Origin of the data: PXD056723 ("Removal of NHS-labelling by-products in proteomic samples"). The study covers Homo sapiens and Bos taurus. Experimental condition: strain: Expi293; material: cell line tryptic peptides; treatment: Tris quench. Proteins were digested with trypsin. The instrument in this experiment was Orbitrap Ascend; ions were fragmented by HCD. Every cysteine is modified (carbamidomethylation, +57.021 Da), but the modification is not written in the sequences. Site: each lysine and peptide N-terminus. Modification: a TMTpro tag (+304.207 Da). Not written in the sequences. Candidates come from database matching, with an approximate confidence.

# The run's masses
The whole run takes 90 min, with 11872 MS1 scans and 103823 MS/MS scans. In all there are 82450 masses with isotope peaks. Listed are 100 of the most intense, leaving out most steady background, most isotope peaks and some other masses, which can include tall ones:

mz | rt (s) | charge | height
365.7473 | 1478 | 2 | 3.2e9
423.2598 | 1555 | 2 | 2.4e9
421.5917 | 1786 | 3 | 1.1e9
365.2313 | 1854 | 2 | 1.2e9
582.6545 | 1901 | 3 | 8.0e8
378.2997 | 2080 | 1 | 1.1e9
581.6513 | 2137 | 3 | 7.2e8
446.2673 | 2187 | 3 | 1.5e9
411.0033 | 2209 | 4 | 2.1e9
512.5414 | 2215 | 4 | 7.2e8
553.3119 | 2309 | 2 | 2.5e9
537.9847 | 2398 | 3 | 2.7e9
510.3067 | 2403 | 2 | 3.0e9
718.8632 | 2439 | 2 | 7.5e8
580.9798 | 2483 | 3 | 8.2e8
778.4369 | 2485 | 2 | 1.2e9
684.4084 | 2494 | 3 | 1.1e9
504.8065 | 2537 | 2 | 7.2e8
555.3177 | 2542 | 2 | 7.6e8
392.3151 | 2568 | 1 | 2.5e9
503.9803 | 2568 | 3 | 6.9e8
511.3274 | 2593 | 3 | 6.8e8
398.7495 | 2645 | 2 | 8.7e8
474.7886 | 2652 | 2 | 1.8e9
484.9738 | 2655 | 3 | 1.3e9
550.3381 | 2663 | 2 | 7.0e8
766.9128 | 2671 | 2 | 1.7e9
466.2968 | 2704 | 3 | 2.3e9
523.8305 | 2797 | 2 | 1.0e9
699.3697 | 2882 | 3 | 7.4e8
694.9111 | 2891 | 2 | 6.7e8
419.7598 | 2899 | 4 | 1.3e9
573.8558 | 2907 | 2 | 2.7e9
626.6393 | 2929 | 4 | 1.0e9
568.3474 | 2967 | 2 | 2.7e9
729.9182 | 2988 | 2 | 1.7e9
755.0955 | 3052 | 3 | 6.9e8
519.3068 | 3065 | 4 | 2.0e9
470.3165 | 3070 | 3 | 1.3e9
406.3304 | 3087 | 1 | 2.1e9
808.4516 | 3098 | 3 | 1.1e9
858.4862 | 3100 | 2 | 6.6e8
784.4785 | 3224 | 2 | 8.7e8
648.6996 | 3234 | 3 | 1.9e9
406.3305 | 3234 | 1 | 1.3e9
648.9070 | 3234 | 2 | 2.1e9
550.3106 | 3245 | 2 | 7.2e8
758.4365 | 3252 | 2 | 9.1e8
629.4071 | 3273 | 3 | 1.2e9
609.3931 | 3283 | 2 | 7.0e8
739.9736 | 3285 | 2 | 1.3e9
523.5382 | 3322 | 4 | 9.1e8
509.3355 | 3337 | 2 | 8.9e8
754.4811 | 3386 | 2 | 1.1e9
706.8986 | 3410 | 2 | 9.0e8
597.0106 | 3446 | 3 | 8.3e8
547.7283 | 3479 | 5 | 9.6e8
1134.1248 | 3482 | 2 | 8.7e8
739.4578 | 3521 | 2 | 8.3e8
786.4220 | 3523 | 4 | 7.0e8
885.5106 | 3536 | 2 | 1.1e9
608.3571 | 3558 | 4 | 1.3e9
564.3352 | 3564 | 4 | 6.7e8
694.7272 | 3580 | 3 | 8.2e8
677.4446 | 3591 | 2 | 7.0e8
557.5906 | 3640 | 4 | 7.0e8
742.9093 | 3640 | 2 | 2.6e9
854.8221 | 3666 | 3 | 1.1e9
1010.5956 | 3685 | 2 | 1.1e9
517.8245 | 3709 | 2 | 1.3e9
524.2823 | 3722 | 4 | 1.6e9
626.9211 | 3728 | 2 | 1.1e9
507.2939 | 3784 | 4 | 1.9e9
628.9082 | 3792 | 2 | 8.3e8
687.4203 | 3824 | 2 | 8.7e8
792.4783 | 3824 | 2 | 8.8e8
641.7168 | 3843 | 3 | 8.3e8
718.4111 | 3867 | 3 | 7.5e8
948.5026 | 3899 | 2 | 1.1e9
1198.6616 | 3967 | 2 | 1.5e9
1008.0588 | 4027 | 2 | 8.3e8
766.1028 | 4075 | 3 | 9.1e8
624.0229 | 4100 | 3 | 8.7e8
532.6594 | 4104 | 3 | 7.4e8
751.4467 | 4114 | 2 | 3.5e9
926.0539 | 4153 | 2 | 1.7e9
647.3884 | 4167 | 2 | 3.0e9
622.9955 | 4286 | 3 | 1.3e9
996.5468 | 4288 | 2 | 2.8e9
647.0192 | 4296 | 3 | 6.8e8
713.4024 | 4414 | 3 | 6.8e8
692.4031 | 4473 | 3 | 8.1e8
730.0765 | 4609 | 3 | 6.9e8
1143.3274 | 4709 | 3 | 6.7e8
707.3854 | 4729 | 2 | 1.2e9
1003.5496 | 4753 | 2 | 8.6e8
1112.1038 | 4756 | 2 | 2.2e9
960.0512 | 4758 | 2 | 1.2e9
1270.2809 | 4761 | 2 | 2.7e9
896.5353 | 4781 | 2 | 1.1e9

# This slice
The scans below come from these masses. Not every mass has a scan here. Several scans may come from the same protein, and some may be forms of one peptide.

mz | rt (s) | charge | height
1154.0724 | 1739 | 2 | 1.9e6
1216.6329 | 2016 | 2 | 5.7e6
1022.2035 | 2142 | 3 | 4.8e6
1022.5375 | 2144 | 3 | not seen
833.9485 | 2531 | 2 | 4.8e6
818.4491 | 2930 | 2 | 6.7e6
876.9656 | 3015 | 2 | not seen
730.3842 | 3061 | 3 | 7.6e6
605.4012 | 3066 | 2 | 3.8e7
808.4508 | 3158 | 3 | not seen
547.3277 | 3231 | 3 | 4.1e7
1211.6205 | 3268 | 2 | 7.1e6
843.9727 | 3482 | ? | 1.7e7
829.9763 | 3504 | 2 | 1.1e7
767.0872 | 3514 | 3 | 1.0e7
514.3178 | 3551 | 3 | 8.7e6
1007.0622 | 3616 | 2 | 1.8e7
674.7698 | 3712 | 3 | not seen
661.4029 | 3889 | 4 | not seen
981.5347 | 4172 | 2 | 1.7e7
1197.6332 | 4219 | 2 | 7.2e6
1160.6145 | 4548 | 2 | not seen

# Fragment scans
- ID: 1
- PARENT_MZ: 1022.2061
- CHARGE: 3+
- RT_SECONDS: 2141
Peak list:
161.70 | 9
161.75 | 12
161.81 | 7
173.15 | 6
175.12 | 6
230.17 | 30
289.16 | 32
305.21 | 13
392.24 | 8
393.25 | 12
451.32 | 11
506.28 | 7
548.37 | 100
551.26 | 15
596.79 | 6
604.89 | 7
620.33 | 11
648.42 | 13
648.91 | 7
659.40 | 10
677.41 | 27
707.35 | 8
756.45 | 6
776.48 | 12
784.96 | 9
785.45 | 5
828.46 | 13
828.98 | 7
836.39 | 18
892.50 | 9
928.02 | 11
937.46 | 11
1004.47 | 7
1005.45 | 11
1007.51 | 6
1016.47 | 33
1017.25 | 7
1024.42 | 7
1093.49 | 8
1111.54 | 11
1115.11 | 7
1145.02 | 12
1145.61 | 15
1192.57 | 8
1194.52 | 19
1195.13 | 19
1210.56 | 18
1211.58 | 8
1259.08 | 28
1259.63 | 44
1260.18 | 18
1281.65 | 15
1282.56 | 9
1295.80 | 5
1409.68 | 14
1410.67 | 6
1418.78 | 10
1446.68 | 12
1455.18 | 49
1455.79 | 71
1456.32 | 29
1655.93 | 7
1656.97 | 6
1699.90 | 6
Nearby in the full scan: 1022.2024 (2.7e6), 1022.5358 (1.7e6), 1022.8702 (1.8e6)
Rank 1: SNNSETSSVAQSGSESKVEPK
Match probability: 99%
Other contenders: -
Assigned peaks:
  305.21 whole tag
  392.24 b1
  451.32 y1
  506.28 b2
  548.37 y2
  604.89 y5++
  620.33 b3
  648.42 y6++
  659.40 y3-H2O
  677.41 y3
  707.35 b4
  756.45 y8++
  776.48 y4
  784.96 y9++
  828.46 y10++
  836.39 b5
  892.50 y11++
  928.02 y12++
  937.46 b6
  1093.49 b8-H2O
  1111.54 b8
  1115.11 y16++
  1192.57 b9-H2O
  1210.56 b9
  1295.80 y6
  1409.68 b11
  1655.93 y10

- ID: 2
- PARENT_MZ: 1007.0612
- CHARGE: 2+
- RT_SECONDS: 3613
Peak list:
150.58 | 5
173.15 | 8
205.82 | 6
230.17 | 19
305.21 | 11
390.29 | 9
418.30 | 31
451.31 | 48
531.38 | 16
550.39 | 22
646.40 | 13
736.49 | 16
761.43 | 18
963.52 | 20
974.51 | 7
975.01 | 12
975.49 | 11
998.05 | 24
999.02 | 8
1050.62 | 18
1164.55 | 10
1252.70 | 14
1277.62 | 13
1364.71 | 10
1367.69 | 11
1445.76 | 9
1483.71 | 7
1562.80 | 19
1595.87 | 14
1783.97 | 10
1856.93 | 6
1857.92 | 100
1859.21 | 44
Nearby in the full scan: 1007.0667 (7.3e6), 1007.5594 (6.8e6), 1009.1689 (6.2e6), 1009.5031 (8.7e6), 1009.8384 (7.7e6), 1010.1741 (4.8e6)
Rank 1: IIDDSDSNLSVVK
Match probability: 50%
Other contenders: ILDDSDSNLSVVK (50%)
Leucine and isoleucine cannot be told apart here.
Assigned peaks, taking the likeliest candidate:
  305.21 whole tag
  418.30 b1
  451.31 y1
  531.38 b2
  550.39 y2
  646.40 b3
  736.49 y4
  761.43 b4
  998.05 p-H2O++
  1050.62 y7
  1164.55 b8
  1252.70 y9
  1364.71 b10
  1445.76 b11-H2O
  1562.80 b12
  1595.87 y12

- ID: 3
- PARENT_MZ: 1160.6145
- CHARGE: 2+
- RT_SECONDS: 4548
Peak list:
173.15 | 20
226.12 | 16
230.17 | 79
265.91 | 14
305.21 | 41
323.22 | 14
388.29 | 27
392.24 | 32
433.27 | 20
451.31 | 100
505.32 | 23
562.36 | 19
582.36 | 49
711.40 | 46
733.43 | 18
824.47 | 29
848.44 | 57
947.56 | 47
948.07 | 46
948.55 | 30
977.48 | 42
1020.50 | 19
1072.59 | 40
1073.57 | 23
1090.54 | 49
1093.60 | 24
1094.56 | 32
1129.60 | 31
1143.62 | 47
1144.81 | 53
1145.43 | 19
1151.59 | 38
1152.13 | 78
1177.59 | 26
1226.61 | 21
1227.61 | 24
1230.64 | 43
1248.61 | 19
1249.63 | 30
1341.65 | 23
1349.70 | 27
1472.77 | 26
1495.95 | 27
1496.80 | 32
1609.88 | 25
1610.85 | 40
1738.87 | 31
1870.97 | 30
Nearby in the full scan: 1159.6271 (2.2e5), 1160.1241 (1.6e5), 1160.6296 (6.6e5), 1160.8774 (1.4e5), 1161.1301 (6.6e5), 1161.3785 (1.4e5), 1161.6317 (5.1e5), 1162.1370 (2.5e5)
Rank 1: SLGGNDELSATFLEMK
Match probability: 99%
Other contenders: -
Assigned peaks:
  305.21 whole tag
  392.24 b1
  451.31 y1
  505.32 b2
  562.36 b3
  582.36 y2
  711.40 y3
  824.47 y4
  848.44 b6
  977.48 b7
  1072.59 y6
  1090.54 b8
  1143.62 y7
  1151.59 p-H2O++
  1152.13 p-NH3++
  1177.59 b9
  1230.64 b10-H2O
  1248.61 b10
  1349.70 b11
  1472.77 y10
  1738.87 b14

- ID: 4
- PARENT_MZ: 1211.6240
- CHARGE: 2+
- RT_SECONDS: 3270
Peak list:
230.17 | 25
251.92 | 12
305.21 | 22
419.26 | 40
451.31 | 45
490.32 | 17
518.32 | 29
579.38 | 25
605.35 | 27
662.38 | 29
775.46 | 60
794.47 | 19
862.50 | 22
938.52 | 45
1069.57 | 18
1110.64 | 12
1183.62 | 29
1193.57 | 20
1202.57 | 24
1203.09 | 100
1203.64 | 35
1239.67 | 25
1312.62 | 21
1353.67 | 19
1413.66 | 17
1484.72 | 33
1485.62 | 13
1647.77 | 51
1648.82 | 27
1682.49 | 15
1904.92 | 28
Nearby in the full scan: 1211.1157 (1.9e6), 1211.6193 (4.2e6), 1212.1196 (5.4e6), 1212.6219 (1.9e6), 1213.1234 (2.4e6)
Rank 1: NVSGISFTENMGSSQQK
Match probability: 99%
Other contenders: -
Assigned peaks:
  305.21 whole tag
  419.26 b1
  451.31 y1
  490.32 a2
  518.32 b2
  579.38 y2
  605.35 b3
  662.38 b4
  775.46 b5
  794.47 y4
  862.50 b6
  938.52 y6
  1069.57 y7
  1183.62 y8
  1239.67 b9
  1312.62 y9
  1353.67 b10
  1484.72 b11
  1647.77 y12
  1904.92 y15

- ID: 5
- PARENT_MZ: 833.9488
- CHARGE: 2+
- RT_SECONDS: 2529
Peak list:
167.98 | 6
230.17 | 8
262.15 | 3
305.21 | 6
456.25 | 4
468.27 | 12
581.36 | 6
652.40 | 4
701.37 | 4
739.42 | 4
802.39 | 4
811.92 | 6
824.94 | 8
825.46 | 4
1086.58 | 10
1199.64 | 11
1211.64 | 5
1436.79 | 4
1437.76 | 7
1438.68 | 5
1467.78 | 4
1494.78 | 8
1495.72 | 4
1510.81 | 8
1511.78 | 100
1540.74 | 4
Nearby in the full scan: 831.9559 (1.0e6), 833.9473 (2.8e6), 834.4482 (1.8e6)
Rank 1: YIASVQGSTPSPR
Match probability: 99%
Other contenders: -
Assigned peaks:
  305.21 whole tag
  456.25 y4
  468.27 b1
  581.36 b2
  652.40 b3
  701.37 y7
  739.42 b4
  824.94 p-H2O++
  825.46 p-NH3++
  1199.64 y12
  1211.64 b9

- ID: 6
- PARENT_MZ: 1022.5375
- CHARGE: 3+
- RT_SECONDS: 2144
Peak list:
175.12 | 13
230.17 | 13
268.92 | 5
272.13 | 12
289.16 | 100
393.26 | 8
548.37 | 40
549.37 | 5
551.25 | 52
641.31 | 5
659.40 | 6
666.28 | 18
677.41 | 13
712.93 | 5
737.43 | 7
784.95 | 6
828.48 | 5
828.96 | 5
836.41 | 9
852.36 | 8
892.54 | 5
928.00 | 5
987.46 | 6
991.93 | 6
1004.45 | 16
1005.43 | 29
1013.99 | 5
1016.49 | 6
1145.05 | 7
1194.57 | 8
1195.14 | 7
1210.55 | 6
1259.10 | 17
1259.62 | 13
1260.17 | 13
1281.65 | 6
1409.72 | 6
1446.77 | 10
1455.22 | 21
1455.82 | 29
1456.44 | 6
Rank 1: SNNSETSSVAQSGSESKVEPK selected as M+1
Match probability: 90%
Other contenders: -
Assigned peaks:
  548.37 y2
  659.40 y3-H2O
  677.41 y3
  712.93 y7++
  784.95 y9++
  828.48 y10++
  836.41 b5

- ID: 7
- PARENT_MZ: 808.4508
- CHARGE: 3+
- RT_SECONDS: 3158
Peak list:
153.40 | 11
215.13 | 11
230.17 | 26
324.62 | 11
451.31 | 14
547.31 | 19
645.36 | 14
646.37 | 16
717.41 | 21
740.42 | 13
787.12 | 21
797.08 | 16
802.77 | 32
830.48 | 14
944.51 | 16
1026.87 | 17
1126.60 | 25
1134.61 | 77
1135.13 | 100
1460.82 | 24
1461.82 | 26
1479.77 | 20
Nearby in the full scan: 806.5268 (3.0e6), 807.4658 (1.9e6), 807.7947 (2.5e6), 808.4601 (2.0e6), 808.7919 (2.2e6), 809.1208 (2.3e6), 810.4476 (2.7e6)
Rank 1: no reliable match

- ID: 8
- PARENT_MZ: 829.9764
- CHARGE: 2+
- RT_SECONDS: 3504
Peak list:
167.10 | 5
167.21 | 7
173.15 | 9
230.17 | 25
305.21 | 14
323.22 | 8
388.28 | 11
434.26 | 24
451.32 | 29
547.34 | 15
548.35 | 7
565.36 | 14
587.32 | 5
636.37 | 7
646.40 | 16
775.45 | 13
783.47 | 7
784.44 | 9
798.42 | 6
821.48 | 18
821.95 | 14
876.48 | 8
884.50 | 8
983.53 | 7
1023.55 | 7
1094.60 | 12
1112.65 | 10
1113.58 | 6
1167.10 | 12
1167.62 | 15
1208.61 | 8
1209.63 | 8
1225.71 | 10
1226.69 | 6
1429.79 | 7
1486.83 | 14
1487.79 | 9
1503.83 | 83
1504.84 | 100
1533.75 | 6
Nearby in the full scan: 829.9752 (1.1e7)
Rank 1: EIVETFANK
Match probability: 99%
Other contenders: -
Assigned peaks:
  305.21 whole tag
  434.26 b1
  451.32 y1
  547.34 b2
  565.36 y2
  646.40 b3
  775.45 b4
  783.47 y4
  821.48 p-NH3++
  876.48 b5
  884.50 y5
  1023.55 b6
  1094.60 b7
  1112.65 y7
  1225.71 y8

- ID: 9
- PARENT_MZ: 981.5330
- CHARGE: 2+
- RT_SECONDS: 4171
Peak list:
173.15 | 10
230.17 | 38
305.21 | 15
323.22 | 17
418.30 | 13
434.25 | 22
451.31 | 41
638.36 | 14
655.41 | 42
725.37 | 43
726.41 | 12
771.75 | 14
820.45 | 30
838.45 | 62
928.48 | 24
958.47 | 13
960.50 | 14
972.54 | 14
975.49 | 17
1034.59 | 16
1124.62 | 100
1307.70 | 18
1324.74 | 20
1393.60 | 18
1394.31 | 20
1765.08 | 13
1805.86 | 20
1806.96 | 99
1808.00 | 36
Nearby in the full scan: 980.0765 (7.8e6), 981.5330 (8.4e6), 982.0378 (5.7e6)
Rank 1: EGFSIPVSADGFK
Match probability: 99%
Other contenders: -
Assigned peaks:
  305.21 whole tag
  434.25 b1
  451.31 y1
  638.36 b3
  655.41 y3
  725.37 b4
  820.45 b5-H2O
  838.45 b5
  972.54 p-H2O++
  1034.59 b7
  1124.62 y8
  1307.70 b10
  1324.74 y10

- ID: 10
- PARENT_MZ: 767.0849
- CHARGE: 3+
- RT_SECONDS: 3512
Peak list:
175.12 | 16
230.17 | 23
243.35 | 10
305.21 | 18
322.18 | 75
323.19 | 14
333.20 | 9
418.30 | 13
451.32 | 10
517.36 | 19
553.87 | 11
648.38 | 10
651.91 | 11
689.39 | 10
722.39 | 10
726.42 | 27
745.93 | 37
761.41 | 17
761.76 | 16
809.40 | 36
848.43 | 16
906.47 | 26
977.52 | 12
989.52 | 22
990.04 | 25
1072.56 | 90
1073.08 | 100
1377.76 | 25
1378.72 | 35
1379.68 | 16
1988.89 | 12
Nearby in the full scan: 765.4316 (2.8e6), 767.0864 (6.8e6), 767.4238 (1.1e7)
Rank 1: FGQGDLPKPINSDFR
Match probability: 90%
Other contenders: -
Assigned peaks:
  175.12 y1
  305.21 whole tag
  322.18 y2
  689.39 y9++
  726.42 b8++
  745.93 y10++
  761.41 p-NH3+++
  809.40 b5
  848.43 y7
  989.52 b13++
  1377.76 y9

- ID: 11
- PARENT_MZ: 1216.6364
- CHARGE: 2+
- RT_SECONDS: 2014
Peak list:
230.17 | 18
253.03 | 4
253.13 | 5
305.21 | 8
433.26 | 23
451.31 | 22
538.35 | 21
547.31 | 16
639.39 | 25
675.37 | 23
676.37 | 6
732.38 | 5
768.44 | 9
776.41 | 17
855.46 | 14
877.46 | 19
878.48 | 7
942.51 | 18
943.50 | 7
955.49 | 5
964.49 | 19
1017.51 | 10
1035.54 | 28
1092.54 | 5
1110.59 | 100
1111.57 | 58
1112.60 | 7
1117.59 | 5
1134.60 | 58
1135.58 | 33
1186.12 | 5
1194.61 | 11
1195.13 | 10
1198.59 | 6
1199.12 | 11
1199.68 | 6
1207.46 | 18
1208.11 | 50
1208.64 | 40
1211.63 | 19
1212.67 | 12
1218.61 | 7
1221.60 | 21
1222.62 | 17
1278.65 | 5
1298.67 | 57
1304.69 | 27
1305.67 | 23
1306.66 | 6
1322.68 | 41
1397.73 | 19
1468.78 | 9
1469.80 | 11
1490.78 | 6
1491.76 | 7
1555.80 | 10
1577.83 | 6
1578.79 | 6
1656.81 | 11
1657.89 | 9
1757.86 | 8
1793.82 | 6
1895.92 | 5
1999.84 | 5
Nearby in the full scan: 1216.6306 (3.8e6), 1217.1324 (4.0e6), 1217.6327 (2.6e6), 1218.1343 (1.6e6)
Rank 1: QNQTTSAVSTPASSETSK
Match probability: 99%
Other contenders: -
Assigned peaks:
  305.21 whole tag
  433.26 b1
  451.31 y1
  538.35 y2
  547.31 b2
  639.39 y3
  675.37 b3
  768.44 y4
  776.41 b4
  855.46 y5
  877.46 b5
  942.51 y6
  943.50 y16++
  964.49 b6
  1017.51 b7-H2O
  1035.54 b7
  1110.59 y8
  1117.59 b8-NH3
  1134.60 b8
  1194.61 y9-NH3
  1208.11 p-NH3++
  1211.63 y9
  1298.67 y10
  1304.69 b10-H2O
  1305.67 b10-NH3
  1322.68 b10
  1397.73 y11
  1468.78 y12
  1490.78 b12
  1555.80 y13
  1577.83 b13

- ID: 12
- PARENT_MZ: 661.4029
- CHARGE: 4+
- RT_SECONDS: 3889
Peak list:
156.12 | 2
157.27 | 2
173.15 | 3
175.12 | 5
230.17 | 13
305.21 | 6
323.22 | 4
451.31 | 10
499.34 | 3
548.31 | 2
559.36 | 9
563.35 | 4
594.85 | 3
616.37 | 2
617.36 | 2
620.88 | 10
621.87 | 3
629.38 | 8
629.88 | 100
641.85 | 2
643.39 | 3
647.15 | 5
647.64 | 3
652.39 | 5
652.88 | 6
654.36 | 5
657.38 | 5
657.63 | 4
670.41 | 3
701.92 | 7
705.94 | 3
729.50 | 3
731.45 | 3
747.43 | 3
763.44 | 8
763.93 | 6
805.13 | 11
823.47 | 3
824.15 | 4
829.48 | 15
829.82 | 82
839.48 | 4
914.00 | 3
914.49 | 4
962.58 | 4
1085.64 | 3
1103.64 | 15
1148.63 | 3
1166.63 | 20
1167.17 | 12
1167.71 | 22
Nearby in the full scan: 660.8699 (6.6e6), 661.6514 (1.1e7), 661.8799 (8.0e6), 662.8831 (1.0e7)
Rank 1: FKLQDVADSFKK
Match probability: 90%
Other contenders: -
Assigned peaks:
  499.34 b3++
  559.36 y4++
  563.35 b4++
  620.88 b5++
  643.39 y6-H2O++
  652.39 y6++
  670.41 b6++
  701.92 y7++
  705.94 b7++
  763.44 b8++
  823.47 y9++

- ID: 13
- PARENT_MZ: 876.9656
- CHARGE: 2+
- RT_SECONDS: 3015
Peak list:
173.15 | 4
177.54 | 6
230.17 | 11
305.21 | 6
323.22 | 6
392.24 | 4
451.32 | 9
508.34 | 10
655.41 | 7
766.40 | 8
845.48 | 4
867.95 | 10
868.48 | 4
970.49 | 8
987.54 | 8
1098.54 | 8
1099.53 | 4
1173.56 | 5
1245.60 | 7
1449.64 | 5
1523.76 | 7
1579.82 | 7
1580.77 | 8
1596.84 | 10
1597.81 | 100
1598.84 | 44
Rank 1: STSGEGFQFGK
Match probability: 99%
Other contenders: -
Assigned peaks:
  392.24 b1
  451.32 y1
  508.34 y2
  655.41 y3
  766.40 b5
  867.95 p-H2O++
  970.49 b7
  987.54 y6
  1098.54 b8
  1245.60 b9

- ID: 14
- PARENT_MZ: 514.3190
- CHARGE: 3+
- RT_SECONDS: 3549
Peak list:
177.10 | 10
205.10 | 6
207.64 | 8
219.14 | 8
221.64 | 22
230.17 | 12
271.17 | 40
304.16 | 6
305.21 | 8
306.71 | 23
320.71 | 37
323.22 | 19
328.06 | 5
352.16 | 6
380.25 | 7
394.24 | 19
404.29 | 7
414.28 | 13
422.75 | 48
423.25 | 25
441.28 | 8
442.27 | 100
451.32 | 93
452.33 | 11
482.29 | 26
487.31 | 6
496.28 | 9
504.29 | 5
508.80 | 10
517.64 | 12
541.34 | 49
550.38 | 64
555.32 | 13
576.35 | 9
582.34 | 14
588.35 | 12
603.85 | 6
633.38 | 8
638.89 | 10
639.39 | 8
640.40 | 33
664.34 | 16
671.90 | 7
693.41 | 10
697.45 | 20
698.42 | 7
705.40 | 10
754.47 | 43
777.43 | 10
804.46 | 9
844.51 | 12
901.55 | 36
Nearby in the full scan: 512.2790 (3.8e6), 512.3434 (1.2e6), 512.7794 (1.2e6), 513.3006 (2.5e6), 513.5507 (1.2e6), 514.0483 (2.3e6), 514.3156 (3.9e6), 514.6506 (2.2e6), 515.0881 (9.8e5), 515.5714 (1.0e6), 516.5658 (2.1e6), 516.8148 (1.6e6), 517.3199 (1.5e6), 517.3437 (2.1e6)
Rank 1: HVVFGFVK
Match probability: 99%
Other contenders: -
Assigned peaks:
  177.10 FG-CO internal
  205.10 FG internal
  221.64 b1++
  271.17 b2++
  304.16 VFG internal
  305.21 whole tag
  320.71 b3++
  394.24 b4++
  414.28 a1
  422.75 b5++
  442.27 b1
  451.32 y1
  496.28 b6++
  541.34 b2
  550.38 y2
  640.40 b3
  697.45 y3
  754.47 y4
  844.51 b5
  901.55 y5

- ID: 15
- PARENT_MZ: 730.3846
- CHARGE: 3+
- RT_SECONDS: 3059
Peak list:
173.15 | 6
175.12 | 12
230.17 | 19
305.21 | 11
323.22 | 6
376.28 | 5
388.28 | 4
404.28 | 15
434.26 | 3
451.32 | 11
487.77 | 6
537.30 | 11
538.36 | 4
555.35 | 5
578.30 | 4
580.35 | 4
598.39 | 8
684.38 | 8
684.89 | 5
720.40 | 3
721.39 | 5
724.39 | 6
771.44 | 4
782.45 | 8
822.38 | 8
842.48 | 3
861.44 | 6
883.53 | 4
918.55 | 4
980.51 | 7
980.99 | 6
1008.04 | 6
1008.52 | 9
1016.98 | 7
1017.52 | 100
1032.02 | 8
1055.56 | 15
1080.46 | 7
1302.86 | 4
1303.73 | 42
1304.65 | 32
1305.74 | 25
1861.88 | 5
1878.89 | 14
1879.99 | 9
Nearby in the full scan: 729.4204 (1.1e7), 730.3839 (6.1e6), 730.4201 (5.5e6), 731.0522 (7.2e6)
Rank 1: SGEEDEEILFKER
Match probability: 90%
Other contenders: -
Assigned peaks:
  175.12 y1
  555.35 y6++
  578.30 b3
  724.39 p-H2O+++
  822.38 b5
  883.53 y4
  1008.04 b12++
  1080.46 b7

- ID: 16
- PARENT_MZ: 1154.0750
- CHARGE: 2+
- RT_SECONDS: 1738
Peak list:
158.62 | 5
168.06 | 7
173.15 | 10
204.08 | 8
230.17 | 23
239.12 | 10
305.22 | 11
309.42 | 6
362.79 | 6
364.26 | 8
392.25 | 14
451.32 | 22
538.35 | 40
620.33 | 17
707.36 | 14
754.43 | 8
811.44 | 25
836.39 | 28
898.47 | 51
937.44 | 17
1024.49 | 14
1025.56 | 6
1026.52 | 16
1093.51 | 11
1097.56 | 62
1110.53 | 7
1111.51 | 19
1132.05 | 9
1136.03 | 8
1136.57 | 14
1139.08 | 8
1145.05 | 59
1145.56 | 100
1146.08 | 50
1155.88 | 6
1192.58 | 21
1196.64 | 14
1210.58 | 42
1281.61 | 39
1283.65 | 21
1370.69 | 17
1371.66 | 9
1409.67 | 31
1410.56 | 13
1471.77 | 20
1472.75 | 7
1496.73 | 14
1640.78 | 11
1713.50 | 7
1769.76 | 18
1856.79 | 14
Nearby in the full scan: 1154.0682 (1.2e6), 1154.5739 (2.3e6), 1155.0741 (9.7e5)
Relative to scan 1, this peptide measures about 757.46 Da lighter. Recurring here: scan 1's b1, b3, b4, b5, b6, b9, b11 and y1. Shifted by that mass: scan 1's y6 to 538.35 (y2 here), y10 to 898.47 (y6 here).
Rank 1: SNNSETSSVAQSGSESK
Match probability: 99%
Other contenders: -
Assigned peaks:
  364.26 a1
  392.25 b1
  451.32 y1
  538.35 y2
  620.33 b3
  707.36 b4
  754.43 y4
  811.44 y5
  836.39 b5
  898.47 y6
  937.44 b6
  1024.49 b7
  1026.52 y7
  1093.51 b8-H2O
  1097.56 y8
  1111.51 b8
  1145.05 p-H2O++
  1145.56 p-NH3++
  1192.58 b9-H2O
  1196.64 y9
  1210.58 b9
  1281.61 b10
  1283.65 y10
  1370.69 y11
  1409.67 b11
  1471.77 y12
  1496.73 b12
  1640.78 b14

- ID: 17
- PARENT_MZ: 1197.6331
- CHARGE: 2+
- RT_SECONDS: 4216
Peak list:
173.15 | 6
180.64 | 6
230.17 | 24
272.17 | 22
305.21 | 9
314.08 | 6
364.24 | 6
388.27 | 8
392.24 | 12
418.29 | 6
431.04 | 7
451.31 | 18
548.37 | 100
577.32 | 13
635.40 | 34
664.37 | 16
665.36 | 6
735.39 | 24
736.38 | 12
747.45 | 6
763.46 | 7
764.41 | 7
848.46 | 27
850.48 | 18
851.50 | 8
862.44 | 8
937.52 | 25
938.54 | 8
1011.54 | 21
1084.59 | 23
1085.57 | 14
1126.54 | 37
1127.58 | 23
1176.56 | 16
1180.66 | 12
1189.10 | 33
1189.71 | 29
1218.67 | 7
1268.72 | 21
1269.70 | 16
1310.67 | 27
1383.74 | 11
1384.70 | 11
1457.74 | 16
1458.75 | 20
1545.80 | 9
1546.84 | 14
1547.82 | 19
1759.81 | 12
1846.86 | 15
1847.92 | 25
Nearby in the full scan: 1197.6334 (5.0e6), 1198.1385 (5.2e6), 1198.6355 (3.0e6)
Rank 1: SGQSALYDALFSSQSPK
Match probability: 99%
Other contenders: -
Assigned peaks:
  305.21 whole tag
  392.24 b1
  451.31 y1
  548.37 y2
  577.32 b3
  635.40 y3
  664.37 b4
  735.39 b5
  763.46 y4
  848.46 b6
  850.48 y5
  937.52 y6
  1011.54 b7
  1084.59 y7
  1126.54 b8
  1180.66 y8-NH3
  1189.10 p-NH3++
  1268.72 y9
  1310.67 b10
  1383.74 y10
  1457.74 b11
  1458.75 b11 13C
  1546.84 y11

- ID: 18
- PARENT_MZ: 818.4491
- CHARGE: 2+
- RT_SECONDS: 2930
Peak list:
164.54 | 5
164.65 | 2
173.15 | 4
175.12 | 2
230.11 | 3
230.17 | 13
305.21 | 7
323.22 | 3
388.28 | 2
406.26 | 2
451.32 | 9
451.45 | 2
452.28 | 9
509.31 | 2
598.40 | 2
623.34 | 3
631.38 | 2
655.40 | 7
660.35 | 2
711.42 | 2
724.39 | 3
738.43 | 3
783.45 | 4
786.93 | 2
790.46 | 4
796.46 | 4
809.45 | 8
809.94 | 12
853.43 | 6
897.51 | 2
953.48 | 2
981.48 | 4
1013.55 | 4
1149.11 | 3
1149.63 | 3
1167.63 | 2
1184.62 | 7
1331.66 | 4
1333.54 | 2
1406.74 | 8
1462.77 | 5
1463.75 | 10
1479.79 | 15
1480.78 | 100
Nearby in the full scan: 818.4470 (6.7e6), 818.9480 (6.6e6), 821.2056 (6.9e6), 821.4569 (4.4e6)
Rank 1: FGNTEQGFK
Match probability: 99%
Other contenders: -
Assigned peaks:
  305.21 whole tag
  451.32 y1
  452.28 b1
  509.31 b2
  623.34 b3
  655.40 y3
  724.39 b4
  783.45 y4
  809.45 p-H2O++
  809.94 p-NH3++
  853.43 b5
  981.48 b6
  1013.55 y6
  1184.62 y8

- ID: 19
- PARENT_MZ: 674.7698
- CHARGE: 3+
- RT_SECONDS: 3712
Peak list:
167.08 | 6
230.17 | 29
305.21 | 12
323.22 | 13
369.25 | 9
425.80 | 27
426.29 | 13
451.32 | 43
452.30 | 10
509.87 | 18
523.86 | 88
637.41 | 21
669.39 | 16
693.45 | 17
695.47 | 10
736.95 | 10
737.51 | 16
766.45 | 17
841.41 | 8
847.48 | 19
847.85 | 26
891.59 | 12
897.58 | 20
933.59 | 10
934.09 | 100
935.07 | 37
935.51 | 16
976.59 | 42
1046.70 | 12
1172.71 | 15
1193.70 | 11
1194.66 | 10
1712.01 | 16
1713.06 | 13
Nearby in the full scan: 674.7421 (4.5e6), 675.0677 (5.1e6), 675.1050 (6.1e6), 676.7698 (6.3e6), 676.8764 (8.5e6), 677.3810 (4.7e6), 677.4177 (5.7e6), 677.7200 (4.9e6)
Rank 1: KLPVPLESVK
Match probability: 99%
Other contenders: -
Assigned peaks:
  305.21 whole tag
  369.25 b1++
  425.80 b2++
  451.32 y1
  523.86 b4++
  637.41 y3
  693.45 b7++
  736.95 b8++
  737.51 b1
  766.45 y4
  976.59 y6
  1046.70 b4
  1172.71 y8

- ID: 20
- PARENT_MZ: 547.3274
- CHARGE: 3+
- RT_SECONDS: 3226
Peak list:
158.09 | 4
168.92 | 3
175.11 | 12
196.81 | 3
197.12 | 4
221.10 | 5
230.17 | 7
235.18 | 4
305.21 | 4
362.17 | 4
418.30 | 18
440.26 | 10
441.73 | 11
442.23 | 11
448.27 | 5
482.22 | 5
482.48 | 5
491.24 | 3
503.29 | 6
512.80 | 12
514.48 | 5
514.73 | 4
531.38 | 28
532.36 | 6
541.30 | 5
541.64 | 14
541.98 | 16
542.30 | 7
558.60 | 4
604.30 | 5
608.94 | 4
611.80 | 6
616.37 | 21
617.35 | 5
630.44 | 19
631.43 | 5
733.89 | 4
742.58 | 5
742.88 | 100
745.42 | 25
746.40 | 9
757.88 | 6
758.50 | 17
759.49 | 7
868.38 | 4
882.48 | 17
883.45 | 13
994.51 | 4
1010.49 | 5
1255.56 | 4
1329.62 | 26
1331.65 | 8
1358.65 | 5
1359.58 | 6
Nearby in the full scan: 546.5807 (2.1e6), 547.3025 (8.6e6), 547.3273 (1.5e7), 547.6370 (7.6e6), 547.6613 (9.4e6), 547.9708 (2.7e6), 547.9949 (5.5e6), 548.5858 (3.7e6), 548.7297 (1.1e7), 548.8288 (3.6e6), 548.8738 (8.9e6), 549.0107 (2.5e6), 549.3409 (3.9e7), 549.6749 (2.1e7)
Rank 1: LLVQHEINTLR
Match probability: 99%
Other contenders: -
Assigned peaks:
  158.09 y1-NH3
  418.30 b1
  503.29 y4
  531.38 b2
  616.37 y5
  630.44 b3
  745.42 y6
  758.50 b4
  882.48 y7

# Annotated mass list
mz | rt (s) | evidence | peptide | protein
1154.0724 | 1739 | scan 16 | SNNSETSSVAQSGSESK | RANBP2 (or a close relative)
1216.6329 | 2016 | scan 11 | QNQTTSAVSTPASSETSK | RANBP2
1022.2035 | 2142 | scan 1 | SNNSETSSVAQSGSESKVEPK | RANBP2 (or a close relative)
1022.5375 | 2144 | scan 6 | SNNSETSSVAQSGSESKVEPK selected as M+1 | RANBP2 (or a close relative)
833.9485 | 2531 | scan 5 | YIASVQGSTPSPR | RANBP2
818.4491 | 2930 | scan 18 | FGNTEQGFK | RANBP2
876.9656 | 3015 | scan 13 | STSGEGFQFGK | RANBP2 (or a close relative)
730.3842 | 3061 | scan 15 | SGEEDEEILFKER | RANBP2
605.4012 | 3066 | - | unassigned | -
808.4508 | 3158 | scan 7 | unassigned | -
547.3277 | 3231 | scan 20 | LLVQHEINTLR | RANBP2 (or a close relative)
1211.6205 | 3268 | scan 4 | NVSGISFTENMGSSQQK | RANBP2
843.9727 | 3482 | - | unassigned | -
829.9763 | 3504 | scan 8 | EIVETFANK | RANBP2
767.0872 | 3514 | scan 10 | FGQGDLPKPINSDFR | RANBP2
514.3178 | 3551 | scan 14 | HVVFGFVK | RANBP2
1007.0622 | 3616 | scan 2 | IIDDSDSNLSVVK (I or L uncertain) | RANBP2 (or a close relative)
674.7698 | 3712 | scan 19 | KLPVPLESVK | RANBP2 (or a close relative)
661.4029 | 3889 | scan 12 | FKLQDVADSFKK | RANBP2 (or a close relative)
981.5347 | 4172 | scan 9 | EGFSIPVSADGFK | RANBP2 (or a close relative)
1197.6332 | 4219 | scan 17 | SGQSALYDALFSSQSPK | RANBP2 (or a close relative)
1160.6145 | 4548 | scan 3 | SLGGNDELSATFLEMK | RANBP2 (or a close relative)

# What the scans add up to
- Scans 1, 2, 3, 4, 5, 6, 8, 9, 10, 11, 12, 13, 14, 15, 16, 17, 18, 19 and 20: 18 peptides of E3 SUMO-protein ligase RanBP2 (RANBP2, P49792). These scans cover residues 11-23, 271-286, 371-396, 553-563, 721-743, 1105-1121, 1459-1473, 1635-1652, 1852-1860, 1887-1899, 1953-1963, 2423-2434, 2555-2575, 2925-2937 and 3186-3193 of its 3224 residues. 10 of the peptides could also come from a close relative.